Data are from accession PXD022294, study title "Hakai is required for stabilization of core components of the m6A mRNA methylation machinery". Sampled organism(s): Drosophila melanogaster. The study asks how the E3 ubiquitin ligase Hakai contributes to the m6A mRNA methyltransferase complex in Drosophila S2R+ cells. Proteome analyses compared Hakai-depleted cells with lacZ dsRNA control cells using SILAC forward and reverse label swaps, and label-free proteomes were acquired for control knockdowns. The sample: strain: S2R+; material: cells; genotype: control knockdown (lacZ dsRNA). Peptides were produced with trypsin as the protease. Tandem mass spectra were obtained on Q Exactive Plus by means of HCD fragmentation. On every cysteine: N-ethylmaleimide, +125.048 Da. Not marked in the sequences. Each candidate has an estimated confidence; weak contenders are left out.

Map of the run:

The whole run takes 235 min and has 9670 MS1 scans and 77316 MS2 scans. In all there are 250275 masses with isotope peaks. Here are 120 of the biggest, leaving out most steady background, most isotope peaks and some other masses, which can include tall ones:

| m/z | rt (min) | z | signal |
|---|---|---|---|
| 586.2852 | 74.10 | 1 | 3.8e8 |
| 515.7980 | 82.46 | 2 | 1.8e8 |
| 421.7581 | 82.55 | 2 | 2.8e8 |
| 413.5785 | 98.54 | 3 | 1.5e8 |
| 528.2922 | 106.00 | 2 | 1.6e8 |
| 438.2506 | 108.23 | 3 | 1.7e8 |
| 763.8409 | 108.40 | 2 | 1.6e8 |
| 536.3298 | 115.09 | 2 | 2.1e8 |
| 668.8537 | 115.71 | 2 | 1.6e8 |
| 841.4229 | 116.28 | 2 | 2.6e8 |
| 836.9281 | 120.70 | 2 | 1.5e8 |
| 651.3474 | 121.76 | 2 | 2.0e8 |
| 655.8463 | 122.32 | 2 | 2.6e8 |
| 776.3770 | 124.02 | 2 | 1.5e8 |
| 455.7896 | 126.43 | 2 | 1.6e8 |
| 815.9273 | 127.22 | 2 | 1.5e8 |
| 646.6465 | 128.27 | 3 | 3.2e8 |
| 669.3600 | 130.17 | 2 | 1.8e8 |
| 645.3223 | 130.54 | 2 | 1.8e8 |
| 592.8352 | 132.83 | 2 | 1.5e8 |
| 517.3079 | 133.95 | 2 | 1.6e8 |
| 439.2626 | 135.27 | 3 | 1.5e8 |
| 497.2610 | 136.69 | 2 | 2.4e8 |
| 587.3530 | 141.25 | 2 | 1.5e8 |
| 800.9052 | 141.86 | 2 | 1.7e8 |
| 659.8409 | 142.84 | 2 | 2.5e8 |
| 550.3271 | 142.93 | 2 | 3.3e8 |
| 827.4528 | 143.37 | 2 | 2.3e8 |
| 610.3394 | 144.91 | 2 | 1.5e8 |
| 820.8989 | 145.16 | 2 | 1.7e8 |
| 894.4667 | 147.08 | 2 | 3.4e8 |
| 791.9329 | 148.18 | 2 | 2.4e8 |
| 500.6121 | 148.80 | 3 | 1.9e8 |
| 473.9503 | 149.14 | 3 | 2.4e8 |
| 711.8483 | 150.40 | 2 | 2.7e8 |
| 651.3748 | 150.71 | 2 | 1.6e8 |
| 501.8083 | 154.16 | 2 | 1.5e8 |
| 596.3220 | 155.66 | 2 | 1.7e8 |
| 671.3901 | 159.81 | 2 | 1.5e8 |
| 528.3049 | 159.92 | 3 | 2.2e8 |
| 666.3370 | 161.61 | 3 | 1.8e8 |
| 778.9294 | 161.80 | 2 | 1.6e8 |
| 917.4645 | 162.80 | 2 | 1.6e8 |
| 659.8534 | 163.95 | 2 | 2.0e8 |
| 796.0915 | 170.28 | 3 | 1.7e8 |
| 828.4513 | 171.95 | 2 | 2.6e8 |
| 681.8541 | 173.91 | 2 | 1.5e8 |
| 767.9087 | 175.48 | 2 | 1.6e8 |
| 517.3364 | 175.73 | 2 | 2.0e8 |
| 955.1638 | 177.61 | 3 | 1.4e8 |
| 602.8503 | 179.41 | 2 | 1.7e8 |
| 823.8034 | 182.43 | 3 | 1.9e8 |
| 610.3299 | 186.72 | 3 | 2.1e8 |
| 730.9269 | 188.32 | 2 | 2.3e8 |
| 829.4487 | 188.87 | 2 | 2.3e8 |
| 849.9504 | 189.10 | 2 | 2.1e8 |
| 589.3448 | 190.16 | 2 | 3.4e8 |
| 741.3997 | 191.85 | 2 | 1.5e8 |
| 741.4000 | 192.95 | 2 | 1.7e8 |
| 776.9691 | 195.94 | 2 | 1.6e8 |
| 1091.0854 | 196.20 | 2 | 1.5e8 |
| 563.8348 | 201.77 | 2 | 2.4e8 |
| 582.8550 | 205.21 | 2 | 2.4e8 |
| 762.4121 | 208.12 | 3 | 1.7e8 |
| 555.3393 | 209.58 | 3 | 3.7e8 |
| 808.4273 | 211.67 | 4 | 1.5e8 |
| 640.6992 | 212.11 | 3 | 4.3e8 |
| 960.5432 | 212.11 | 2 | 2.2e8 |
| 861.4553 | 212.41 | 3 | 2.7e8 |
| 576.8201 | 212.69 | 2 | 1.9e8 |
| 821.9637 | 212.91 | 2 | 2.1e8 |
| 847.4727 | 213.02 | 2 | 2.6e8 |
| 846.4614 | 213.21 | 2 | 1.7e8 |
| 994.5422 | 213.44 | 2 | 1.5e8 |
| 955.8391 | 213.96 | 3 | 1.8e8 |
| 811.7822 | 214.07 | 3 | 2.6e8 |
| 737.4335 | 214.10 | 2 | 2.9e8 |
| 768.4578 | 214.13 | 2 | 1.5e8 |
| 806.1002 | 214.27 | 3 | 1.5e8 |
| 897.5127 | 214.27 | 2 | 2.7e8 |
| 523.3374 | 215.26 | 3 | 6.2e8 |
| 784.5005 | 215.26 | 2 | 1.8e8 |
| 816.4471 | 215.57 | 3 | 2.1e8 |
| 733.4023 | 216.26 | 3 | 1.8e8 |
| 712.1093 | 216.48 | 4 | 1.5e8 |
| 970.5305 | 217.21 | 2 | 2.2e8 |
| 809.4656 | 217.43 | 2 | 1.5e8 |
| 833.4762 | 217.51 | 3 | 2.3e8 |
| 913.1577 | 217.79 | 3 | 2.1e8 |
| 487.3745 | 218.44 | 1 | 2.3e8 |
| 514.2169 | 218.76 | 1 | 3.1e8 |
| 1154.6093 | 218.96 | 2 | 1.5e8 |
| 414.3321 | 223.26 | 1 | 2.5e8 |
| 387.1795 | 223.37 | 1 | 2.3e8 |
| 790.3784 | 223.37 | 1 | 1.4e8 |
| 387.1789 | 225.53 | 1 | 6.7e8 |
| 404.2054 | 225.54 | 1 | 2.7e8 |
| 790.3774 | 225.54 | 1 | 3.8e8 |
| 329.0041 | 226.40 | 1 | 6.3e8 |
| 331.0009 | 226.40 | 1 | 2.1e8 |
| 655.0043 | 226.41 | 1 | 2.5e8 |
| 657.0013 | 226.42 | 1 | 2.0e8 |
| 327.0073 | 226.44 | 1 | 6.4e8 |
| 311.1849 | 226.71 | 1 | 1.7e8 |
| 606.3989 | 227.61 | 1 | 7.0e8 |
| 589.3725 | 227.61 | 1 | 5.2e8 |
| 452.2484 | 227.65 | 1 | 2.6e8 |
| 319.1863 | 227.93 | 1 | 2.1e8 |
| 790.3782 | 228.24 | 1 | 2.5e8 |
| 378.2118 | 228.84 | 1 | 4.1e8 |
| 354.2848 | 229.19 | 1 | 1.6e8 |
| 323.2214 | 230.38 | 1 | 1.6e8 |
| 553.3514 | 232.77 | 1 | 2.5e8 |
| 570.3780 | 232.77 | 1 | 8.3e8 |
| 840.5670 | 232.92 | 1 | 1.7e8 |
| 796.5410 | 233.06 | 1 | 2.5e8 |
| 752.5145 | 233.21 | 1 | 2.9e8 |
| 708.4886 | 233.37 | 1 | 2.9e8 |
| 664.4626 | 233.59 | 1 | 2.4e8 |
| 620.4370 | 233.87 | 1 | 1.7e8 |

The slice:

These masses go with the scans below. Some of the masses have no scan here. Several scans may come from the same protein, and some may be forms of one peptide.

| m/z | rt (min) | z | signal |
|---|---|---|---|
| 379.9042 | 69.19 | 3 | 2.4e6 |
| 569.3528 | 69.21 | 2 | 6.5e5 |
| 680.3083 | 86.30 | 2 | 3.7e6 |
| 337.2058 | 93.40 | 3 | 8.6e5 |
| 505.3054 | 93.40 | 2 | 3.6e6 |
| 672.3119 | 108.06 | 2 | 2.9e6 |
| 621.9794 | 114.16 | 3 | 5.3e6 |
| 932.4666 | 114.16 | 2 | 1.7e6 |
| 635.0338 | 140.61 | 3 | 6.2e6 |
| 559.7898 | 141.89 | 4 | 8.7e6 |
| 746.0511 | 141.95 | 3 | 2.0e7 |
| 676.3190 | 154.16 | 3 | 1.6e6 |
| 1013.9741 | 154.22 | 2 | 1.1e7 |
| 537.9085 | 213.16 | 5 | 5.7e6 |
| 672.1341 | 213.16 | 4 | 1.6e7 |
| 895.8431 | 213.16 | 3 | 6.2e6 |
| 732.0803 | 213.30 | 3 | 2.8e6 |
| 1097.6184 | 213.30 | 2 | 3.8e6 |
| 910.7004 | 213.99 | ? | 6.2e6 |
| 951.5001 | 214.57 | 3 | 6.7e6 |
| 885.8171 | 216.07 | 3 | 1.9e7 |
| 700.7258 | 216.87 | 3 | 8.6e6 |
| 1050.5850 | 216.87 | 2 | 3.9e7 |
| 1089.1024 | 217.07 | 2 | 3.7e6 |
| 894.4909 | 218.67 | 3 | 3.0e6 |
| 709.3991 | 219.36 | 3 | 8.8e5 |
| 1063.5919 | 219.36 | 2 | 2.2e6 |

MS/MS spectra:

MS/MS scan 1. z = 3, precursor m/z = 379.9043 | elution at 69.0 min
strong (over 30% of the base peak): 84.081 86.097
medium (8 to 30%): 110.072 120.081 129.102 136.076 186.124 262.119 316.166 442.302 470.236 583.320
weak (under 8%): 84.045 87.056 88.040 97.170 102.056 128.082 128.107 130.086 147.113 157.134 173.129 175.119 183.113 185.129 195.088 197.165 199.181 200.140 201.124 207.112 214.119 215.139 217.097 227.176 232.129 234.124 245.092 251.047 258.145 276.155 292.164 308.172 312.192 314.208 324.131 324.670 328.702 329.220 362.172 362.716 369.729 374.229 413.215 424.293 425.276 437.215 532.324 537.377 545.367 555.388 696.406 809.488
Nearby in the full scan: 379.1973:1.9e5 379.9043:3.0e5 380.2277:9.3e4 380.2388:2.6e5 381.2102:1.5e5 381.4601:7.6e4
Peptide: KSILLLGHEK - confident, 99%
Annotation: 147.11 (y1) | 276.16 (y2) | 413.22 (y3) | 207.11 (y3++) | 470.24 (y4) | 583.32 (y5) | 292.16 (y5++) | 696.41 (y6) | 809.49 (y7) | 329.22 (b3) | 442.30 (b4) | 555.39 (b5) | 129.10 (y1-H2O) | 130.09 (y1-NH3) | 258.15 (y2-H2O) | 312.19 (b3-NH3) | 424.29 (b4-H2O) | 425.28 (b4-NH3) | 537.38 (b5-H2O) | 374.23 (precursor-NH3+++) | 173.13 (internal-SI-CO) | 183.11 (internal-SI-H2O) | 195.09 (internal-GH) | 199.18 (internal-IL-CO) | 201.12 (internal-SI) | 227.18 (internal-IL) | 308.17 (internal-LGH) | 314.21 (internal-SIL) | 324.13 (internal-GHE) | 437.22 (internal-LGHE) | 84.05 (Imm-E-H2O) | 84.08 (Imm-K-NH3) | 86.10 (Imm-L/I) | 102.06 (Imm-E) | 110.07 (Imm-H)

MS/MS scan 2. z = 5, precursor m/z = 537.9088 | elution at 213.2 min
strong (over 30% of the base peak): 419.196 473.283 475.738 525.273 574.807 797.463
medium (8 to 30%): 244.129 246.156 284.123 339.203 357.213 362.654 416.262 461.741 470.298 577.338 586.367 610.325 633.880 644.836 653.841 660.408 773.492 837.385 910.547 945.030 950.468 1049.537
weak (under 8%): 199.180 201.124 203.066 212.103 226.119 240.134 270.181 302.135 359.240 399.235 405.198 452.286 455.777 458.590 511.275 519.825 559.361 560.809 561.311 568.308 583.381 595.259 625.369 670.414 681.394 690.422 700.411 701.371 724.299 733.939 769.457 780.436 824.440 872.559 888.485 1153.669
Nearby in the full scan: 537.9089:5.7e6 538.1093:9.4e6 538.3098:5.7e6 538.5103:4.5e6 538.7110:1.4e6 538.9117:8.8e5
Peptide: ARDDHELIVVASLIDKLPNLGGLAR - confident, 99%
Annotation: 246.16 (y2) | 359.24 (y3) | 416.26 (y4) | 473.28 (y5) | 586.37 (y6) | 700.41 (y7) | 797.46 (y8) | 399.24 (y8++) | 910.55 (y9) | 455.78 (y9++) | 519.83 (y10++) | 1153.67 (y11) | 577.34 (y11++) | 633.88 (y12++) | 690.42 (y13++) | 733.94 (y14++) | 769.46 (y15++) | 595.26 (b5) | 724.30 (b6) | 362.65 (b6++) | 837.39 (b7) | 419.20 (b7++) | 950.47 (b8) | 475.74 (b8++) | 1049.54 (b9) | 525.27 (b9++) | 574.81 (b10++) | 610.33 (b11++) | 653.84 (b12++) | 824.44 (b15++) | 888.49 (b16++) | 945.03 (b17++) | 780.44 (y8-NH3) | 625.37 (y12-NH3++) | 644.84 (b12-H2O++) | 201.12 (internal-SL) | 212.10 (internal-PN) | 244.13 (internal-DK) | 270.18 (internal-VVA) | 357.21 (internal-IDK) | 470.30 (internal-LIDK)

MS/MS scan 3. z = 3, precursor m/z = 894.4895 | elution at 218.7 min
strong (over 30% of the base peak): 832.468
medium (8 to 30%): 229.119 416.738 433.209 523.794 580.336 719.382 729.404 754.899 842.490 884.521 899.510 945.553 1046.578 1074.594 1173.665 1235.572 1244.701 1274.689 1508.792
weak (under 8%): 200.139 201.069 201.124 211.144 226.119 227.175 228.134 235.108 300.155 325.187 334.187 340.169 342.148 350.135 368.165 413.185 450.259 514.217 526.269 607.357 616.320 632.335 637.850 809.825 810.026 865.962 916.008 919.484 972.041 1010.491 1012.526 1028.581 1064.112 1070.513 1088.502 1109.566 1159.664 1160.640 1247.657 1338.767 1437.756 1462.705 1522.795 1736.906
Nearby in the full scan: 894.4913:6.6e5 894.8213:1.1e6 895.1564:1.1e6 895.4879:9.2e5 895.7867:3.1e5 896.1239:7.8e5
Peptide: unknown

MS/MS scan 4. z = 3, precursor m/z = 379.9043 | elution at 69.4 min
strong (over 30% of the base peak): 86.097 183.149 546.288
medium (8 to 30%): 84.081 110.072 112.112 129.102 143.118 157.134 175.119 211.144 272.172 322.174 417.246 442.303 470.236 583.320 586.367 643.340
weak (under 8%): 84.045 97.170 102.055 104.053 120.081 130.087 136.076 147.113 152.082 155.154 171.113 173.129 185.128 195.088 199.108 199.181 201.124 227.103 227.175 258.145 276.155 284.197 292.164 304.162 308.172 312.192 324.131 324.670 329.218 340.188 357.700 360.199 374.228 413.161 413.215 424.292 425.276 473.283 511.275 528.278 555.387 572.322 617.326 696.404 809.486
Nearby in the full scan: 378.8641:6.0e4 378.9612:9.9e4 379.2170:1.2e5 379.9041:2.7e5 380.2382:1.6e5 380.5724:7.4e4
Same precursor as scan 1 and at about the same time. The peaks in common include scan 1's y1, y2, y3, y4, y5, y5++, y6 and y7.
Peptide: KSILLLGHEK - confident, 99%
Annotation: 147.11 (y1) | 276.16 (y2) | 413.22 (y3) | 470.24 (y4) | 583.32 (y5) | 292.16 (y5++) | 696.40 (y6) | 809.49 (y7) | 329.22 (b3) | 442.30 (b4) | 555.39 (b5) | 129.10 (y1-H2O) | 130.09 (y1-NH3) | 258.15 (y2-H2O) | 199.11 (b2-NH3) | 312.19 (b3-NH3) | 424.29 (b4-H2O) | 425.28 (b4-NH3) | 374.23 (precursor-NH3+++) | 284.20 (internal-LLG) | 308.17 (internal-LGH) | 324.13 (internal-GHE) | 84.05 (Imm-E-H2O) | 84.08 (Imm-K-NH3) | 86.10 (Imm-L/I) | 102.06 (Imm-E) | 110.07 (Imm-H)

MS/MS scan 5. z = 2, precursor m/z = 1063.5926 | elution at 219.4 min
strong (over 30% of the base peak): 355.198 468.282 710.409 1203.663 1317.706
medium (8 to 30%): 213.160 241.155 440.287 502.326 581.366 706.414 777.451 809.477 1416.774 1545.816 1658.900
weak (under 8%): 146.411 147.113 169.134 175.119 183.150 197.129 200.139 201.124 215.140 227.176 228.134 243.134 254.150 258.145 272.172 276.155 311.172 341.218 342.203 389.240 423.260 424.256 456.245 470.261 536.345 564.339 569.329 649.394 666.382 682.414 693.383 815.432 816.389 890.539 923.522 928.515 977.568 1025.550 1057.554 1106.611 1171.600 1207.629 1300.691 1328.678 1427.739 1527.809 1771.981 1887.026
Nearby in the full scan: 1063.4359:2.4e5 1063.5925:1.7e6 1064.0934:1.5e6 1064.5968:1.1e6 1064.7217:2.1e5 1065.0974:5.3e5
Peptide: [+26.0157]-TLNILEVNPESLAGFLLEK - fairly confident, 85%; or none of these - doubtful, 15%
Annotation: 147.11 (y1) | 276.16 (y2) | 389.24 (y3) | 502.33 (y4) | 649.39 (y5) | 706.41 (y6) | 777.45 (y7) | 890.54 (y8) | 977.57 (y9) | 1106.61 (y10) | 1203.66 (y11) | 1317.71 (y12) | 1416.77 (y13) | 1545.82 (y14) | 1658.90 (y15) | 1771.98 (y16) | 241.16 (b2) | 355.20 (b3) | 468.28 (b4) | 581.37 (b5) | 710.41 (b6) | 809.48 (b7) | 923.52 (b8) | 258.15 (y2-H2O) | 1300.69 (y12-NH3) | 1527.81 (y14-H2O) | 564.34 (b5-NH3) | 693.38 (b6-NH3) | 213.16 (a2) | 440.29 (a4) | 682.41 (a6) | 200.14 (internal-LN-CO) | 201.12 (internal-SL) | 215.14 (internal-LE-CO) | 227.18 (internal-IL) | 228.13 (internal-LN) | 243.13 (internal-LE) | 311.17 (internal-VNP) | 341.22 (internal-LNI) | 342.20 (internal-LEV) | 456.25 (internal-LEVN) | 470.26 (internal-NILE)

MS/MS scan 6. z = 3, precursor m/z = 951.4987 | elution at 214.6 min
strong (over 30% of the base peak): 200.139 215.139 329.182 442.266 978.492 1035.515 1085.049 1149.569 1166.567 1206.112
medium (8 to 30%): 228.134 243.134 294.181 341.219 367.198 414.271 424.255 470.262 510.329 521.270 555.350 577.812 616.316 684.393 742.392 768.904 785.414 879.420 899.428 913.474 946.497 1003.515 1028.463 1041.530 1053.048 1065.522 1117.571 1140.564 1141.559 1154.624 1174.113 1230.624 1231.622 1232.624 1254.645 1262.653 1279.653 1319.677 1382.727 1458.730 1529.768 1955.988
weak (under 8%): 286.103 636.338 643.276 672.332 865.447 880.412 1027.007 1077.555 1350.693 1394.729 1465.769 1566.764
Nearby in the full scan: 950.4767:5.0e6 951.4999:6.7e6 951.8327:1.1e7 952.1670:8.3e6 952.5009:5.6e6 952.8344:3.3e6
Peptide: TLNILEVNPESLAGFLLEKQM[+15.9949]EGYK - confident, 99%
Annotation: 367.20 (y3) | 643.28 (y5) | 899.43 (y7) | 1028.46 (y8) | 1141.56 (y9) | 1254.65 (y10) | 1458.73 (y12) | 1529.77 (y13) | 865.45 (y15++) | 1955.99 (y17) | 978.49 (y17++) | 1035.52 (y18++) | 1085.05 (y19++) | 1149.57 (y20++) | 1206.11 (y21++) | 1262.65 (y22++) | 1319.68 (y23++) | 215.14 (b2) | 329.18 (b3) | 442.27 (b4) | 555.35 (b5) | 684.39 (b6) | 1077.56 (y9-CH4SO) | 1394.73 (y12-CH4SO) | 1465.77 (y13-CH4SO) | 946.50 (y17-CH4SO++) | 1003.52 (y18-CH4SO++) | 1027.01 (y18-NH3++) | 1053.05 (y19-CH4SO++) | 1117.57 (y20-CH4SO++) | 1140.56 (y20-H2O++) | 1174.11 (y21-CH4SO++) | 424.26 (b4-H2O) | 414.27 (a4) | 200.14 (internal-LN-CO) | 228.13 (internal-LN) | 243.13 (internal-LE) | 341.22 (internal-LNI) | 470.26 (internal-NILE)

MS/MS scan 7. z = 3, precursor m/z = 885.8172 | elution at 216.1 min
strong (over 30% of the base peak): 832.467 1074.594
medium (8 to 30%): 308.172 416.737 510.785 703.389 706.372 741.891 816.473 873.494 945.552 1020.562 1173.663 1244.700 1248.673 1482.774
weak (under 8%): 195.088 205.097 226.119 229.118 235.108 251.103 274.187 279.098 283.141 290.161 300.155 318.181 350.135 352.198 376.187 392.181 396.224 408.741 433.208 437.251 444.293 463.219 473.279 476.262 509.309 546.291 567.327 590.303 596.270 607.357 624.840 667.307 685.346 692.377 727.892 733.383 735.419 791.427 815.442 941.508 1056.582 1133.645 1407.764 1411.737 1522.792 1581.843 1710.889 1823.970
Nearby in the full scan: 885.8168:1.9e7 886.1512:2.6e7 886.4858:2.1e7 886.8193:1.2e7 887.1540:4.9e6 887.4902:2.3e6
Peptide: HGIPANLIGFLDYAVEIPQYGLVR - confident, 99%
Annotation: 274.19 (y2) | 444.29 (y4) | 607.36 (y5) | 735.42 (y6) | 832.47 (y7) | 416.74 (y7++) | 945.55 (y8) | 473.28 (y8++) | 1074.59 (y9) | 1173.66 (y10) | 1244.70 (y11) | 1407.76 (y12) | 1522.79 (y13) | 195.09 (b2) | 308.17 (b3) | 476.26 (b5) | 590.30 (b6) | 703.39 (b7) | 352.20 (b7++) | 816.47 (b8) | 408.74 (b8++) | 873.49 (b9) | 437.25 (b9++) | 1020.56 (b10) | 510.79 (b10++) | 1133.65 (b11) | 567.33 (b11++) | 1248.67 (b12) | 624.84 (b12++) | 1411.74 (b13) | 706.37 (b13++) | 1482.77 (b14) | 741.89 (b14++) | 1581.84 (b15) | 791.43 (b15++) | 1710.89 (b16) | 1823.97 (b17) | 815.44 (y7-NH3) | 1056.58 (y9-H2O) | 290.16 (b3-H2O) | 733.38 (b14-NH3++) | 205.10 (internal-GF) | 226.12 (internal-PQ) | 229.12 (internal-LD) | 235.11 (internal-YA) | 251.10 (internal-DY-CO) | 279.10 (internal-DY) | 283.14 (internal-PAN) | 300.16 (internal-AVE) | 318.18 (internal-IGF) | 350.14 (internal-DYA) | 376.19 (internal-FLD) | 392.18 (internal-LDY) | 396.22 (internal-IPAN) | 433.21 (internal-GFLD) | 463.22 (internal-LDYA) | 509.31 (internal-PANLI)

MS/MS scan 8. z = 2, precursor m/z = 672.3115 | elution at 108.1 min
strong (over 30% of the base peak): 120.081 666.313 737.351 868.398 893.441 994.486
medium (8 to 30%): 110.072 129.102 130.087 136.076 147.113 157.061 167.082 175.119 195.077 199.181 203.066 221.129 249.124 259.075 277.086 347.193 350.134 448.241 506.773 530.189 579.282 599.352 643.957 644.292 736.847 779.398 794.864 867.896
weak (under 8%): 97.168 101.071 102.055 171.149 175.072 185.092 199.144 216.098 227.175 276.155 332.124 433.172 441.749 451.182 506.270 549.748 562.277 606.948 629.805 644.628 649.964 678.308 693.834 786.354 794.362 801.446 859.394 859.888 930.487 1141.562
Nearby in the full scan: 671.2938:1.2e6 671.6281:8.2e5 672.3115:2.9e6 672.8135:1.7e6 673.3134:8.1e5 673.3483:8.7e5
Peptide: SDFTNLSMTAEK - confident, 99%
Annotation: 147.11 (y1) | 276.16 (y2) | 347.19 (y3) | 448.24 (y4) | 579.28 (y5) | 666.31 (y6) | 779.40 (y7) | 893.44 (y8) | 994.49 (y9) | 1141.56 (y10) | 203.07 (b2) | 350.13 (b3) | 451.18 (b4) | 678.31 (b6) | 129.10 (y1-H2O) | 130.09 (y1-NH3) | 562.28 (y10-H2O++) | 332.12 (b3-H2O) | 433.17 (b4-H2O) | 175.07 (a2) | 216.10 (internal-TN) | 221.13 (internal-FT-CO) | 249.12 (internal-FT) | 102.06 (Imm-E) | 120.08 (Imm-F)

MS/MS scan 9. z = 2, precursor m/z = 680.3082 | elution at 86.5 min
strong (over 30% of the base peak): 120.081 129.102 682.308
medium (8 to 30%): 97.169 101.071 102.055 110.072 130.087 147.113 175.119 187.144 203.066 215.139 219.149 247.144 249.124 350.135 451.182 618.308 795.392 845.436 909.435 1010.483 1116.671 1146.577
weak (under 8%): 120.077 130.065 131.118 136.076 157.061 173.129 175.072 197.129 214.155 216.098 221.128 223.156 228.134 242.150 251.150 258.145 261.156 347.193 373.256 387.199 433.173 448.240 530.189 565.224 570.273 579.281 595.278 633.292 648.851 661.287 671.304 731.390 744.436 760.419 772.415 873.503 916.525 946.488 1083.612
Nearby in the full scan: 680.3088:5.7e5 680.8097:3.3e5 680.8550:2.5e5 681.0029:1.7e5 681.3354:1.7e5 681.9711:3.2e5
Against scan 8, the neutral mass is about 15.99 Da heavier. Shared peaks include that scan's b2, b3, b4, y1, y3 and y4. Shifted by that mass: scan 8's y5 to 595.28, y6 to 682.31, y7 to 795.39, y8 to 909.44, y9 to 1010.48.
Peptide: SDFTNLSM[+15.9949]TAEK - confident, 99%
Annotation: 147.11 (y1) | 347.19 (y3) | 448.24 (y4) | 595.28 (y5) | 682.31 (y6) | 795.39 (y7) | 909.44 (y8) | 1010.48 (y9) | 579.28 (y10++) | 203.07 (b2) | 350.14 (b3) | 451.18 (b4) | 565.22 (b5) | 129.10 (y1-H2O) | 130.09 (y1-NH3) | 258.15 (y2-H2O) | 618.31 (y6-CH4SO) | 731.39 (y7-CH4SO) | 845.44 (y8-CH4SO) | 946.49 (y9-CH4SO) | 570.27 (y10-H2O++) | 433.17 (b4-H2O) | 661.29 (b6-NH3) | 175.07 (a2) | 671.30 (precursor-H2O++) | 216.10 (internal-TN) | 221.13 (internal-FT-CO) | 228.13 (internal-NL) | 249.12 (internal-FT) | 102.06 (Imm-E) | 120.08 (Imm-F)

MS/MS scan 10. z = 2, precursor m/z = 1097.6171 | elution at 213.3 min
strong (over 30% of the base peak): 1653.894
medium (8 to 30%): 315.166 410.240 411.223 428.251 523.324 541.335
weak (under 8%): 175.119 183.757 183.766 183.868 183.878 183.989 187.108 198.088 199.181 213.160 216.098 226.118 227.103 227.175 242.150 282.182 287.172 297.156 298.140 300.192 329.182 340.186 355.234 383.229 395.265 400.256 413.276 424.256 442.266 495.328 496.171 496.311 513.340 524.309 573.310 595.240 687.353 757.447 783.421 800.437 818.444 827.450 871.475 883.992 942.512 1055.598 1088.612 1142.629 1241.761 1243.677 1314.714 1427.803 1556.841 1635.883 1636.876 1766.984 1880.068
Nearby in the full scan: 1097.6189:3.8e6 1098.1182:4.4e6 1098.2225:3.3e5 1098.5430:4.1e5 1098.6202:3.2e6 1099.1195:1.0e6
Peptide: QSVLIPELATSLAALNGNVQR - confident, 99%
Annotation: 175.12 (y1) | 573.31 (y5) | 687.35 (y6) | 800.44 (y7) | 871.48 (y8) | 942.51 (y9) | 1055.60 (y10) | 1142.63 (y11) | 1243.68 (y12) | 1314.71 (y13) | 1427.80 (y14) | 1556.84 (y15) | 1653.89 (y16) | 827.45 (y16++) | 1766.98 (y17) | 883.99 (y17++) | 1880.07 (y18) | 216.10 (b2) | 315.17 (b3) | 428.25 (b4) | 541.34 (b5) | 1635.88 (y16-H2O) | 1636.88 (y16-NH3) | 818.44 (y16-H2O++) | 198.09 (b2-H2O) | 297.16 (b3-H2O) | 298.14 (b3-NH3) | 410.24 (b4-H2O) | 411.22 (b4-NH3) | 523.32 (b5-H2O) | 524.31 (b5-NH3) | 287.17 (a3) | 400.26 (a4) | 513.34 (a5) | 1088.61 (precursor-H2O++) | 187.11 (internal-SV) | 199.18 (internal-LI-CO) | 213.16 (internal-VL) | 227.10 (internal-PE) | 227.18 (internal-LI) | 282.18 (internal-SVL-H2O) | 300.19 (internal-SVL) | 340.19 (internal-IPE) | 413.28 (internal-SVLI)

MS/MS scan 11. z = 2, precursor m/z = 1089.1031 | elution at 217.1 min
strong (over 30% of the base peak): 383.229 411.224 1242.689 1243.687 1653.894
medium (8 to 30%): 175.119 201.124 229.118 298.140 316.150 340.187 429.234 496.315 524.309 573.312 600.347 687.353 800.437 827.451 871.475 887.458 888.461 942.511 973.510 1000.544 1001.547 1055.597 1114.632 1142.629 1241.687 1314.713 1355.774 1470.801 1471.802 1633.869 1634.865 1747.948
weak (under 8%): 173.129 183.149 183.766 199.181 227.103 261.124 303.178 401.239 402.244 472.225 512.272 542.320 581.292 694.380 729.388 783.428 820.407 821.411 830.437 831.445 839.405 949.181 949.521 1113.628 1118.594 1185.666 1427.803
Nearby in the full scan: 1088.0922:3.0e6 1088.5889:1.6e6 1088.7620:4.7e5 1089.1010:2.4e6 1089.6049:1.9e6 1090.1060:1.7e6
Relative to scan 10, this peptide measures about 17.03 Da lighter. The peaks in common include scan 10's y9, y10, y11, y12, y13, y14, y16 and y16++. Moved by the same mass: that scan's b3 to 298.14, b4 to 411.22, b5 to 524.31.
Peptide: [-17.0265]-QSVLIPELATSLAALNGNVQR - confident, 99%
Annotation: 175.12 (y1) | 303.18 (y2) | 402.24 (y3) | 573.31 (y5) | 687.35 (y6) | 800.44 (y7) | 871.48 (y8) | 942.51 (y9) | 1055.60 (y10) | 1142.63 (y11) | 1243.69 (y12) | 1314.71 (y13) | 1427.80 (y14) | 1653.89 (y16) | 827.45 (y16++) | 298.14 (b3) | 411.22 (b4) | 524.31 (b5) | 383.23 (a4) | 496.32 (a5) | 173.13 (internal-SL-CO) | 201.12 (internal-SL) | 227.10 (internal-PE) | 340.19 (internal-IPE) | 512.27 (internal-PELAT)

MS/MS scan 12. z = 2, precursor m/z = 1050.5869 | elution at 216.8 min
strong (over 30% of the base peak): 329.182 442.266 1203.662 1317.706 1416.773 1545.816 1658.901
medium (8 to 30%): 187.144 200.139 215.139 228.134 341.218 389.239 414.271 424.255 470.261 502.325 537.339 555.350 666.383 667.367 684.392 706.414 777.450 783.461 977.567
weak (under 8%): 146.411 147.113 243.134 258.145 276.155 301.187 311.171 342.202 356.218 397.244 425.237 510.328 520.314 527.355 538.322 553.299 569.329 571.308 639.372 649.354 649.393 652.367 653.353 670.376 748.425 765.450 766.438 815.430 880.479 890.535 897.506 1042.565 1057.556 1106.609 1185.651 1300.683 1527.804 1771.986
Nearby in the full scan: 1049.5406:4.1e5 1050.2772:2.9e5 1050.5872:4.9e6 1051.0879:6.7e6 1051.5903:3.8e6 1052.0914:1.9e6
Against scan 5, the neutral mass is about 26.01 Da lighter. Recurring here: that scan's y9, y10, y11, y12, y13, y14, y15 and y16. Moved by the same mass: scan 5's b2 to 215.14, b3 to 329.18, b4 to 442.27, b5 to 555.35, b6 to 684.39.
Peptide: TLNILEVNPESLAGFLLEK - confident, 99%
Annotation: 147.11 (y1) | 276.16 (y2) | 389.24 (y3) | 502.33 (y4) | 649.39 (y5) | 706.41 (y6) | 777.45 (y7) | 890.54 (y8) | 977.57 (y9) | 1106.61 (y10) | 1203.66 (y11) | 1317.71 (y12) | 1416.77 (y13) | 1545.82 (y14) | 1658.90 (y15) | 1771.99 (y16) | 215.14 (b2) | 329.18 (b3) | 442.27 (b4) | 555.35 (b5) | 684.39 (b6) | 783.46 (b7) | 897.51 (b8) | 258.15 (y2-H2O) | 1185.65 (y11-H2O) | 1300.68 (y12-NH3) | 1527.80 (y14-H2O) | 311.17 (b3-H2O) | 424.26 (b4-H2O) | 425.24 (b4-NH3) | 537.34 (b5-H2O) | 538.32 (b5-NH3) | 666.38 (b6-H2O) | 667.37 (b6-NH3) | 765.45 (b7-H2O) | 766.44 (b7-NH3) | 880.48 (b8-NH3) | 187.14 (a2) | 301.19 (a3) | 414.27 (a4) | 527.36 (a5) | 200.14 (internal-LN-CO) | 228.13 (internal-LN) | 243.13 (internal-LE) | 341.22 (internal-LNI) | 342.20 (internal-LEV) | 356.22 (internal-ILE) | 470.26 (internal-NILE)

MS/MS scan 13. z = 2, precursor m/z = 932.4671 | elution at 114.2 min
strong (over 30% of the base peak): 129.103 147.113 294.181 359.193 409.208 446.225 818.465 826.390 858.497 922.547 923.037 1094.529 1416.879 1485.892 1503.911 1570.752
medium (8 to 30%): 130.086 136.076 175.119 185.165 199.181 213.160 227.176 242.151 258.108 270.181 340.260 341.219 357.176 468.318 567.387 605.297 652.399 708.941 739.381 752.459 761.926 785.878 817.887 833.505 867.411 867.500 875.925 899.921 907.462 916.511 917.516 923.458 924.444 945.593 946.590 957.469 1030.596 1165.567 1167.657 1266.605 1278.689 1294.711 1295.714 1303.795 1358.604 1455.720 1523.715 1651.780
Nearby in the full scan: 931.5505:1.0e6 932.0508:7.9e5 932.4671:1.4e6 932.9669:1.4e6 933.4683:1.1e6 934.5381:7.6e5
Peptide: IVGAEQTAHSTNFVDFK - confident, 99%
Annotation: 147.11 (y1) | 294.18 (y2) | 409.21 (y3) | 957.47 (y8) | 1094.53 (y9) | 1165.57 (y10) | 1266.61 (y11) | 1523.72 (y13) | 1651.78 (y15) | 826.39 (y15++) | 875.93 (y16++) | 213.16 (b2) | 270.18 (b3) | 341.22 (b4) | 907.46 (b9) | 605.30 (b12++) | 1455.72 (b14) | 1570.75 (b15) | 785.88 (b15++) | 129.10 (y1-H2O) | 130.09 (y1-NH3) | 867.41 (y16-NH3++) | 185.17 (a2) | 923.46 (precursor-H2O++) | 258.11 (internal-EQ) | 357.18 (internal-VGAE)

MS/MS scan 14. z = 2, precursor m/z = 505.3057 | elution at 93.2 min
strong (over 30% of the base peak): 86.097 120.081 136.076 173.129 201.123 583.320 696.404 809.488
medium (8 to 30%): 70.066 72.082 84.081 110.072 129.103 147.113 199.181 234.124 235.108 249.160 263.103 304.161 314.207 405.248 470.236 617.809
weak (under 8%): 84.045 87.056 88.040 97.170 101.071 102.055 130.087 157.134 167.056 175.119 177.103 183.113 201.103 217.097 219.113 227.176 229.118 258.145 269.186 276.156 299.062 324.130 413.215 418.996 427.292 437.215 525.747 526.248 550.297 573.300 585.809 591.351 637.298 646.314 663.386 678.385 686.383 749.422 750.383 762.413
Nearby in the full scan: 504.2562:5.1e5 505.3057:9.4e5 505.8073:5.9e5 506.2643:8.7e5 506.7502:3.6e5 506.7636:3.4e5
Against scan 1, this peptide measures about 128.09 Da lighter. The peaks in common include scan 1's y1, y2, y3, y4, y5, y6 and y7. Moved by the same mass: scan 1's b3 to 201.12 (b2 here), b4 to 314.21 (b3 here), b5 to 427.29 (b4 here).
Peptide: SILLLGHEK - confident, 99%
Annotation: 147.11 (y1) | 276.16 (y2) | 413.22 (y3) | 470.24 (y4) | 583.32 (y5) | 696.40 (y6) | 809.49 (y7) | 405.25 (y7++) | 201.12 (b2) | 314.21 (b3) | 427.29 (b4) | 129.10 (y1-H2O) | 130.09 (y1-NH3) | 258.15 (y2-H2O) | 183.11 (b2-H2O) | 173.13 (a2) | 199.18 (internal-IL-CO) | 227.18 (internal-IL) | 324.13 (internal-GHE) | 437.22 (internal-LGHE) | 84.05 (Imm-E-H2O) | 84.08 (Imm-K-NH3) | 86.10 (Imm-L/I) | 102.06 (Imm-E) | 110.07 (Imm-H)

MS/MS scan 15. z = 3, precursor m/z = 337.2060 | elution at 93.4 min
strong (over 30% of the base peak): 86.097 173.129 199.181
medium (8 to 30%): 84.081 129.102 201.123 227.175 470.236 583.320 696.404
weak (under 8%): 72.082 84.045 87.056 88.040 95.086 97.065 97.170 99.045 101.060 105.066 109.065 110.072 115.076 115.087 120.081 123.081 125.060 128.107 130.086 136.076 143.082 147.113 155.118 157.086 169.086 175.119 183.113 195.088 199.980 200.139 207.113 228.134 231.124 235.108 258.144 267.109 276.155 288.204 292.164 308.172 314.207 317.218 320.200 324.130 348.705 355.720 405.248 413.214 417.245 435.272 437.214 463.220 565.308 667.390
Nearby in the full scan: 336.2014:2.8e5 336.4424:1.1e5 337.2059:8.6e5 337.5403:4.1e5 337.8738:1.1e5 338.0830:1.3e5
The same neutral mass as scan 14, at another charge and at about the same time. Shared peaks include that scan's b3, y1, y2, y3, y4, y5, y6 and y7++.
Peptide: SILLLGHEK - confident, 99%
Annotation: 147.11 (y1) | 276.16 (y2) | 413.21 (y3) | 207.11 (y3++) | 470.24 (y4) | 583.32 (y5) | 292.16 (y5++) | 696.40 (y6) | 348.71 (y6++) | 405.25 (y7++) | 201.12 (b2) | 314.21 (b3) | 129.10 (y1-H2O) | 130.09 (y1-NH3) | 258.14 (y2-H2O) | 565.31 (y5-H2O) | 183.11 (b2-H2O) | 173.13 (a2) | 195.09 (internal-GH) | 199.18 (internal-IL-CO) | 227.18 (internal-IL) | 267.11 (internal-HE) | 308.17 (internal-LGH) | 324.13 (internal-GHE) | 437.21 (internal-LGHE) | 84.05 (Imm-E-H2O) | 84.08 (Imm-K-NH3) | 86.10 (Imm-L/I) | 110.07 (Imm-H)

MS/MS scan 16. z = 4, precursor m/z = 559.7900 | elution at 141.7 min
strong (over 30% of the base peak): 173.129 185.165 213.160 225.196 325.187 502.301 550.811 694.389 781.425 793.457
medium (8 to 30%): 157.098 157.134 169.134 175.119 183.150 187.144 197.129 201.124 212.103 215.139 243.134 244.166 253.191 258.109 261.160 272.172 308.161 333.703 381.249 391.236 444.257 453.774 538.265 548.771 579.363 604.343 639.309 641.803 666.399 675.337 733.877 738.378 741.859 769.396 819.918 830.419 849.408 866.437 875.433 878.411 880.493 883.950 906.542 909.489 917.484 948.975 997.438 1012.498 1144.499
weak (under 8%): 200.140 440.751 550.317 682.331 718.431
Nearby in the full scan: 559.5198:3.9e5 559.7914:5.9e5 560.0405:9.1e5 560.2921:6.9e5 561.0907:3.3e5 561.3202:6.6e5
Compared with scan 13, this peptide measures about 372.21 Da heavier. Shared peaks include that scan's b2. Moved by the same mass, divided by the ion's charge: that scan's y2 to 666.40 (y5 here), y3 to 781.43 (y6 here), y15++ to 1012.50 (y18++ here).
Peptide: IVGAEQTAHSTNFVDFKFPK - confident, 99%
Annotation: 244.17 (y2) | 391.24 (y3) | 666.40 (y5) | 333.70 (y5++) | 781.43 (y6) | 880.49 (y7) | 440.75 (y7++) | 733.88 (y12++) | 769.40 (y13++) | 819.92 (y14++) | 883.95 (y15++) | 1012.50 (y18++) | 675.34 (y18+++) | 213.16 (b2) | 502.30 (y4-NH3) | 325.19 (y5-NH3++) | 875.43 (y15-NH3++) | 185.17 (a2) | 258.11 (internal-GAE) | 538.27 (internal-DFKF)

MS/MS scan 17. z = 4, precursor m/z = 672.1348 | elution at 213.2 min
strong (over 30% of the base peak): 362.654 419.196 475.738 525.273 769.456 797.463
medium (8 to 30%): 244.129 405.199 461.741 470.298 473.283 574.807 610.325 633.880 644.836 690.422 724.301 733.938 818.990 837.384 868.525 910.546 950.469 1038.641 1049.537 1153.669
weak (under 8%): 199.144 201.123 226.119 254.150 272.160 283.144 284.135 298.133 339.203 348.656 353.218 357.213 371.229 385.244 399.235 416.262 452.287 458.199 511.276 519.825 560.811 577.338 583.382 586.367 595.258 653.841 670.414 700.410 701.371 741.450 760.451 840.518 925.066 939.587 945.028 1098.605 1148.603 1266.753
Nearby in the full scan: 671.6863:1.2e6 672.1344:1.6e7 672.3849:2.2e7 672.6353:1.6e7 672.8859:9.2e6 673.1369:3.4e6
The same neutral mass as scan 2, in a different charge state and at about the same time. Shared peaks include that scan's y9, y10++, y11, y11++, y12++, y13++, y14++ and y15++.
Peptide: ARDDHELIVVASLIDKLPNLGGLAR - confident, 99%
Annotation: 416.26 (y4) | 473.28 (y5) | 586.37 (y6) | 700.41 (y7) | 797.46 (y8) | 399.24 (y8++) | 910.55 (y9) | 1038.64 (y10) | 519.83 (y10++) | 1153.67 (y11) | 577.34 (y11++) | 1266.75 (y12) | 633.88 (y12++) | 690.42 (y13++) | 733.94 (y14++) | 769.46 (y15++) | 818.99 (y16++) | 868.53 (y17++) | 925.07 (y18++) | 458.20 (b4) | 595.26 (b5) | 298.13 (b5++) | 724.30 (b6) | 362.65 (b6++) | 837.38 (b7) | 419.20 (b7++) | 950.47 (b8) | 475.74 (b8++) | 1049.54 (b9) | 525.27 (b9++) | 1148.60 (b10) | 574.81 (b10++) | 610.33 (b11++) | 653.84 (b12++) | 945.03 (b17++) | 760.45 (y15-H2O++) | 644.84 (b12-H2O++) | 701.37 (b13-H2O++) | 1098.61 (b20-NH3++) | 199.14 (internal-VV) | 201.12 (internal-SL) | 244.13 (internal-DK) | 254.15 (internal-ASL-H2O) | 272.16 (internal-ASL) | 357.21 (internal-IDK) | 371.23 (internal-VASL) | 385.24 (internal-ASLI) | 470.30 (internal-LIDK)

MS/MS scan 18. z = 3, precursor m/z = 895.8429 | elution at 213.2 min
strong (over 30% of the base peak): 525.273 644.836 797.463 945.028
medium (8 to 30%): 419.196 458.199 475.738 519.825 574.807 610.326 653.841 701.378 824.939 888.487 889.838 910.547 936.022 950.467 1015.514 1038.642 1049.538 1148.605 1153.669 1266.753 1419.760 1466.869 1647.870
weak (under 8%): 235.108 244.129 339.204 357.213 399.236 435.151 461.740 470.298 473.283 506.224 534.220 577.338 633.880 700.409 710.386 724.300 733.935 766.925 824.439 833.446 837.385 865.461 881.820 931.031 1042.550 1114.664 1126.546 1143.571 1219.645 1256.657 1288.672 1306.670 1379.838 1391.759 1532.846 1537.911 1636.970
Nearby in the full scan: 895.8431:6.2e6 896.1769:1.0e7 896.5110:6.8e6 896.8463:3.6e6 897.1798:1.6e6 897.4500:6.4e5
The same neutral mass as scan 2, at another charge and at about the same time. The peaks in common include that scan's y8, y8++, y9, y10++, y11, y11++, y12++ and y14++.
Peptide: ARDDHELIVVASLIDKLPNLGGLAR - confident, 99%
Annotation: 473.28 (y5) | 700.41 (y7) | 797.46 (y8) | 399.24 (y8++) | 910.55 (y9) | 1038.64 (y10) | 519.83 (y10++) | 1153.67 (y11) | 577.34 (y11++) | 1266.75 (y12) | 633.88 (y12++) | 1379.84 (y13) | 1466.87 (y14) | 733.94 (y14++) | 1537.91 (y15) | 1636.97 (y16) | 1114.66 (y21++) | 458.20 (b4) | 724.30 (b6) | 837.39 (b7) | 419.20 (b7++) | 950.47 (b8) | 475.74 (b8++) | 1049.54 (b9) | 525.27 (b9++) | 1148.61 (b10) | 574.81 (b10++) | 1219.65 (b11) | 610.33 (b11++) | 1306.67 (b12) | 653.84 (b12++) | 1419.76 (b13) | 710.39 (b13++) | 1532.85 (b14) | 766.93 (b14++) | 1647.87 (b15) | 824.44 (b15++) | 888.49 (b16++) | 945.03 (b17++) | 1288.67 (b12-H2O) | 644.84 (b12-H2O++) | 701.38 (b13-H2O++) | 936.02 (b17-H2O++) | 1391.76 (a13) | 889.84 (precursor-H2O+++) | 244.13 (internal-DK) | 357.21 (internal-IDK) | 470.30 (internal-LIDK) | 824.94 (b15++ iso1)

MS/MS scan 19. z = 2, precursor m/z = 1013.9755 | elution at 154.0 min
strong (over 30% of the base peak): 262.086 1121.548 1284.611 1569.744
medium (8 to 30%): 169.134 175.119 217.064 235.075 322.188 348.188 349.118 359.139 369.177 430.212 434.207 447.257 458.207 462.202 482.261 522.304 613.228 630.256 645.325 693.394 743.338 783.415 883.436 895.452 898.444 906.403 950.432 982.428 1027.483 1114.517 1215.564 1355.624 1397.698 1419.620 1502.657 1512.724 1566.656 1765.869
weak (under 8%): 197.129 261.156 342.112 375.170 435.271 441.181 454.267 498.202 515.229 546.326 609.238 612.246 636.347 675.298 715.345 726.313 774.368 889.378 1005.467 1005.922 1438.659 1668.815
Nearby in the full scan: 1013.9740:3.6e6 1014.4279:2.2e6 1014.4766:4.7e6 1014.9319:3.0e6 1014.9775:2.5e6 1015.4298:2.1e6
Peptide: M[+15.9949]NPVGDIYPESDFVVSNK - confident, 99%
Annotation: 261.16 (y2) | 348.19 (y3) | 447.26 (y4) | 546.33 (y5) | 693.39 (y6) | 895.45 (y8) | 1121.55 (y10) | 1284.61 (y11) | 1397.70 (y12) | 1512.72 (y13) | 1569.74 (y14) | 1668.82 (y15) | 1765.87 (y16) | 883.44 (y16++) | 262.09 (b2) | 359.14 (b3) | 458.21 (b4) | 515.23 (b5) | 630.26 (b6) | 743.34 (b7) | 906.40 (b8) | 342.11 (b3-NH3) | 441.18 (b4-NH3) | 498.20 (b5-NH3) | 612.25 (b6-H2O) | 613.23 (b6-NH3) | 726.31 (b7-NH3) | 889.38 (b8-NH3) | 430.21 (a4) | 715.35 (a7) | 1005.47 (precursor-NH3++) | 169.13 (internal-PV-CO) | 197.13 (internal-PV) | 369.18 (internal-PVGD) | 482.26 (internal-PVGDI) | 645.33 (internal-PVGDIY) | 675.30 (internal-PESDFV)

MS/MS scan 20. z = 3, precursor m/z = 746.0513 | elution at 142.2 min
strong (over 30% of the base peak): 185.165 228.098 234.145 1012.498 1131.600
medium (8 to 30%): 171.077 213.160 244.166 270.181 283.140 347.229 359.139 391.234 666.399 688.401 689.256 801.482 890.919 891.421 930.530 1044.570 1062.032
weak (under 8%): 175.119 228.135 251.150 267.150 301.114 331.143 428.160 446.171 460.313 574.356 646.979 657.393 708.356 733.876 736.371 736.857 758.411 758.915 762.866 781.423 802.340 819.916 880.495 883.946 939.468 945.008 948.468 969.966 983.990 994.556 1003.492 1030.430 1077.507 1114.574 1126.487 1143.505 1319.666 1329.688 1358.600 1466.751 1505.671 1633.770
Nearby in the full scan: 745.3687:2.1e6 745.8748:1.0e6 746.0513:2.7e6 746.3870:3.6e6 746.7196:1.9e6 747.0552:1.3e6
Same neutral mass as scan 16, at another charge and at about the same time. Recurring here: scan 16's y3, y5, y6, y7, y12++, y14++, y15++ and y18++.
Peptide: IVGAEQTAHSTNFVDFKFPK - confident, 99%
Annotation: 244.17 (y2) | 391.23 (y3) | 666.40 (y5) | 781.42 (y6) | 880.50 (y7) | 1329.69 (y11) | 1466.75 (y12) | 733.88 (y12++) | 819.92 (y14++) | 883.95 (y15++) | 948.47 (y16++) | 983.99 (y17++) | 1012.50 (y18++) | 1062.03 (y19++) | 708.36 (y19+++) | 213.16 (b2) | 270.18 (b3) | 939.47 (y16-H2O++) | 1003.49 (y18-H2O++) | 185.17 (a2) | 228.14 (internal-VGA)

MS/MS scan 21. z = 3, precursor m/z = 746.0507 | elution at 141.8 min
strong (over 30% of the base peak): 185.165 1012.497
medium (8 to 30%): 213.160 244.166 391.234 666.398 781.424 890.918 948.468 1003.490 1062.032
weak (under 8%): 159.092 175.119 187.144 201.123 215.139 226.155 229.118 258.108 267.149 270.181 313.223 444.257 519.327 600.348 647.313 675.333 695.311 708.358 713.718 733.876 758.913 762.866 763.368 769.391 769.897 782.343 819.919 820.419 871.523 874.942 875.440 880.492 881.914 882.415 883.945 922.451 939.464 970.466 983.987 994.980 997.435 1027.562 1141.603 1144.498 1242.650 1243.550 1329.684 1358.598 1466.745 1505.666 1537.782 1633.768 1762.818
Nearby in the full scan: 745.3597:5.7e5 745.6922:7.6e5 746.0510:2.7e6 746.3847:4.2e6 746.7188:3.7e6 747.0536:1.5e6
The same neutral mass as scan 16, in a different charge state and at about the same time. Recurring here: that scan's y6, y7, y12++, y13++, y14++, y15++, y18++ and y18+++.
Peptide: IVGAEQTAHSTNFVDFKFPK - confident, 99%
Annotation: 244.17 (y2) | 391.23 (y3) | 519.33 (y4) | 666.40 (y5) | 781.42 (y6) | 880.49 (y7) | 1027.56 (y8) | 1141.60 (y9) | 1242.65 (y10) | 1329.68 (y11) | 1466.75 (y12) | 733.88 (y12++) | 1537.78 (y13) | 769.39 (y13++) | 819.92 (y14++) | 883.95 (y15++) | 948.47 (y16++) | 983.99 (y17++) | 1012.50 (y18++) | 675.33 (y18+++) | 1062.03 (y19++) | 708.36 (y19+++) | 213.16 (b2) | 270.18 (b3) | 226.16 (y2-H2O) | 874.94 (y15-H2O++) | 875.44 (y15-NH3++) | 939.46 (y16-H2O++) | 1003.49 (y18-H2O++) | 185.17 (a2) | 258.11 (internal-EQ) | 769.90 (y13++ iso1) | 820.42 (y14++ iso1)

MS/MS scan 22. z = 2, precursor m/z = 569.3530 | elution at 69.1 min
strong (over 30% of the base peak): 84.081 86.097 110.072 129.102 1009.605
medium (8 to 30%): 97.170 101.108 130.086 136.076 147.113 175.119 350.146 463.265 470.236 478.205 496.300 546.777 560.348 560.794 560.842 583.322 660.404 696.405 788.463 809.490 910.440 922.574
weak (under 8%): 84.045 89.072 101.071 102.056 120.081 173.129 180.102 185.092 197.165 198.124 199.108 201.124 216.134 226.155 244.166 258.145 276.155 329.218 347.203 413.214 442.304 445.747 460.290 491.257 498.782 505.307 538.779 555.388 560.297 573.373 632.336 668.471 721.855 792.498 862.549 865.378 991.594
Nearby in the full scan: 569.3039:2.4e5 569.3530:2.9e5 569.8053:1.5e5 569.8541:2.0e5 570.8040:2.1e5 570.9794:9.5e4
The same neutral mass as scan 1, at another charge and at about the same time. Recurring here: that scan's b5, y1, y2, y3, y4, y5, y6 and y7.
Peptide: KSILLLGHEK - confident, 99%
Annotation: 147.11 (y1) | 276.16 (y2) | 413.21 (y3) | 470.24 (y4) | 583.32 (y5) | 696.41 (y6) | 809.49 (y7) | 922.57 (y8) | 1009.61 (y9) | 505.31 (y9++) | 216.13 (b2) | 329.22 (b3) | 442.30 (b4) | 555.39 (b5) | 668.47 (b6) | 862.55 (b8) | 991.59 (b9) | 496.30 (b9++) | 129.10 (y1-H2O) | 130.09 (y1-NH3) | 258.15 (y2-H2O) | 198.12 (b2-H2O) | 199.11 (b2-NH3) | 101.11 (a1) | 560.35 (precursor-H2O++) | 560.84 (precursor-NH3++) | 173.13 (internal-SI-CO) | 201.12 (internal-SI) | 84.05 (Imm-E-H2O) | 84.08 (Imm-K-NH3) | 86.10 (Imm-L/I) | 102.06 (Imm-E) | 110.07 (Imm-H)

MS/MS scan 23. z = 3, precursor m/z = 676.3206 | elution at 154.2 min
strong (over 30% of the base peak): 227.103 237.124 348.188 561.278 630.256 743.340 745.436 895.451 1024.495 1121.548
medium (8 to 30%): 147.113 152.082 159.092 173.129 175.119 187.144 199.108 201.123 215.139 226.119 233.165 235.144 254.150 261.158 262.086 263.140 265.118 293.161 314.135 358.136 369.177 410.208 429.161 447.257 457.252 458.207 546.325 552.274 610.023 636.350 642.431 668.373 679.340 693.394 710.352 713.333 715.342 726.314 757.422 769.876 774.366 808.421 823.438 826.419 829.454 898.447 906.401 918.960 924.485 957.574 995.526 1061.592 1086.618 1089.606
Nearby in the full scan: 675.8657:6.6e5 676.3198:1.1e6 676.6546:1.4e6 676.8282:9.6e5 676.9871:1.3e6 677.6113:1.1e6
The same neutral mass as scan 19, at another charge and at about the same time. Shared peaks include that scan's b8, y2, y3, y4, y5, y6, y8 and y10.
Peptide: M[+15.9949]NPVGDIYPESDFVVSNK - confident, 99%
Annotation: 147.11 (y1) | 261.16 (y2) | 348.19 (y3) | 447.26 (y4) | 546.33 (y5) | 693.39 (y6) | 808.42 (y7) | 895.45 (y8) | 1024.50 (y9) | 1121.55 (y10) | 561.28 (y10++) | 262.09 (b2) | 458.21 (b4) | 630.26 (b6) | 743.34 (b7) | 906.40 (b8) | 552.27 (y10-H2O++) | 679.34 (b7-CH4SO) | 726.31 (b7-NH3) | 715.34 (a7) | 199.11 (internal-PE-CO) | 227.10 (internal-PE) | 254.15 (internal-PVG) | 314.14 (internal-PES) | 369.18 (internal-PVGD) | 429.16 (internal-PESD)
Apparently also in the isolation window: YVFLSATIPNAR (2+), giving 175.12 (y1) | 263.14 (b2) | 410.21 (b3) | 457.25 (y4) | 829.45 (y8) | 1089.61 (y10)

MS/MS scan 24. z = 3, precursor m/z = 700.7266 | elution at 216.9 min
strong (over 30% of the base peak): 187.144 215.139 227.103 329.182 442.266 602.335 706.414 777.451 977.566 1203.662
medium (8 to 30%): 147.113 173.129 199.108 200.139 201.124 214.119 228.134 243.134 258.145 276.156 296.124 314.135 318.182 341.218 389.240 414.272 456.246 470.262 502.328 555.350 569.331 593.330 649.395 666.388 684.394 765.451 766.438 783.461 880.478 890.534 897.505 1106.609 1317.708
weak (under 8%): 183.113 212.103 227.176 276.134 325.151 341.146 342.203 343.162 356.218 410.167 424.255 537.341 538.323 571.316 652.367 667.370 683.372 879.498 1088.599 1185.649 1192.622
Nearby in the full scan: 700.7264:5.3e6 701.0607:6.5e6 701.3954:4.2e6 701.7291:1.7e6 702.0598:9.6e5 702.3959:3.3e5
The same neutral mass as scan 12, at another charge and at about the same time. Shared peaks include that scan's y5, y6, y7, y8, y9, y10, y11 and y12.
Peptide: TLNILEVNPESLAGFLLEK - confident, 99%
Annotation: 147.11 (y1) | 276.16 (y2) | 389.24 (y3) | 502.33 (y4) | 649.40 (y5) | 706.41 (y6) | 777.45 (y7) | 890.53 (y8) | 977.57 (y9) | 1106.61 (y10) | 1203.66 (y11) | 602.34 (y11++) | 1317.71 (y12) | 215.14 (b2) | 329.18 (b3) | 442.27 (b4) | 555.35 (b5) | 684.39 (b6) | 783.46 (b7) | 897.51 (b8) | 258.15 (y2-H2O) | 1088.60 (y10-H2O) | 1185.65 (y11-H2O) | 593.33 (y11-H2O++) | 424.26 (b4-H2O) | 537.34 (b5-H2O) | 538.32 (b5-NH3) | 666.39 (b6-H2O) | 667.37 (b6-NH3) | 765.45 (b7-H2O) | 766.44 (b7-NH3) | 879.50 (b8-H2O) | 880.48 (b8-NH3) | 1192.62 (b11-H2O) | 187.14 (a2) | 414.27 (a4) | 173.13 (internal-SL-CO) | 183.11 (internal-SL-H2O) | 199.11 (internal-PE-CO) | 200.14 (internal-LN-CO) | 201.12 (internal-SL) | 212.10 (internal-NP) | 214.12 (internal-VN) | 227.10 (internal-PE) | 227.18 (internal-IL) | 228.13 (internal-LN) | 243.13 (internal-LE) | 276.13 (internal-AGF) | 296.12 (internal-PES-H2O) | 314.14 (internal-PES) | 318.18 (internal-GFL) | 325.15 (internal-EVN-H2O) | 341.15 (internal-NPE) | 341.22 (internal-LNI) | 342.20 (internal-LEV) | 343.16 (internal-EVN) | 356.22 (internal-ILE) | 456.25 (internal-LEVN) | 470.26 (internal-NILE)

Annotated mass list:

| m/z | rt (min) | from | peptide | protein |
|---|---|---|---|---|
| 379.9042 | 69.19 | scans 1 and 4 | KSILLLGHEK | LP02352p (Q9VD22) |
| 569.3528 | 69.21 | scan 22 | KSILLLGHEK | LP02352p (Q9VD22) |
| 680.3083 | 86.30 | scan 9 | SDFTNLSM[+15.9949]TAEK | LP02352p (Q9VD22) |
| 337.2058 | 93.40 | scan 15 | SILLLGHEK | LP02352p (Q9VD22) |
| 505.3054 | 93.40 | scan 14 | SILLLGHEK | LP02352p (Q9VD22) |
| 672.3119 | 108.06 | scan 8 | SDFTNLSMTAEK | LP02352p (Q9VD22) |
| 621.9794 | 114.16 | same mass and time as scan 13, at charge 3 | IVGAEQTAHSTNFVDFK | LP02352p (Q9VD22) |
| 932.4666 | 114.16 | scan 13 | IVGAEQTAHSTNFVDFK | LP02352p (Q9VD22) |
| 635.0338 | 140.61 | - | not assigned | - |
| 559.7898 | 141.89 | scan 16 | IVGAEQTAHSTNFVDFKFPK | LP02352p (Q9VD22) |
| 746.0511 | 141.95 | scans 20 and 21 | IVGAEQTAHSTNFVDFKFPK | LP02352p (Q9VD22) |
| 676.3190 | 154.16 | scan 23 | M[+15.9949]NPVGDIYPESDFVVSNK | LP02352p (Q9VD22) |
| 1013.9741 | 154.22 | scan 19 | M[+15.9949]NPVGDIYPESDFVVSNK | LP02352p (Q9VD22) |
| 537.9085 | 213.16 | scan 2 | ARDDHELIVVASLIDKLPNLGGLAR | LP02352p (Q9VD22) |
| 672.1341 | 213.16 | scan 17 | ARDDHELIVVASLIDKLPNLGGLAR | LP02352p (Q9VD22) |
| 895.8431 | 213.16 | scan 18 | ARDDHELIVVASLIDKLPNLGGLAR | LP02352p (Q9VD22) |
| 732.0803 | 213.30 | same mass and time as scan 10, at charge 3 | QSVLIPELATSLAALNGNVQR | LP02352p (Q9VD22) |
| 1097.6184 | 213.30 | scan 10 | QSVLIPELATSLAALNGNVQR | LP02352p (Q9VD22) |
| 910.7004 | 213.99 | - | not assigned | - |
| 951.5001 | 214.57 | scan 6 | TLNILEVNPESLAGFLLEKQM[+15.9949]EGYK | LP02352p (Q9VD22) |
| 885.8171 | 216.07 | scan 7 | HGIPANLIGFLDYAVEIPQYGLVR | LP02352p (Q9VD22) |
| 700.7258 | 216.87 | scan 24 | TLNILEVNPESLAGFLLEK | LP02352p (Q9VD22) |
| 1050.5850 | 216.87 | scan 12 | TLNILEVNPESLAGFLLEK | LP02352p (Q9VD22) |
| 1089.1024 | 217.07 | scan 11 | [-17.0265]-QSVLIPELATSLAALNGNVQR | LP02352p (Q9VD22) |
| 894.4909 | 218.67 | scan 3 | not assigned | - |
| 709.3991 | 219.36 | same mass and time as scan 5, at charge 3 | [+26.0157]-TLNILEVNPESLAGFLLEK | LP02352p (Q9VD22) |
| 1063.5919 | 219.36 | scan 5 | [+26.0157]-TLNILEVNPESLAGFLLEK | LP02352p (Q9VD22) |

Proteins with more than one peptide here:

- Scans 1, 2, 4, 5, 6, 7, 8, 9, 10, 11, 12, 13, 14, 15, 16, 17, 18, 19, 20, 21, 22, 23 and 24: 11 peptides of LP02352p (Dmel\CG18596, Q9VD22). These scans cover residues 940-960, 962-1004 and 1025-1115 of its 1136 residues.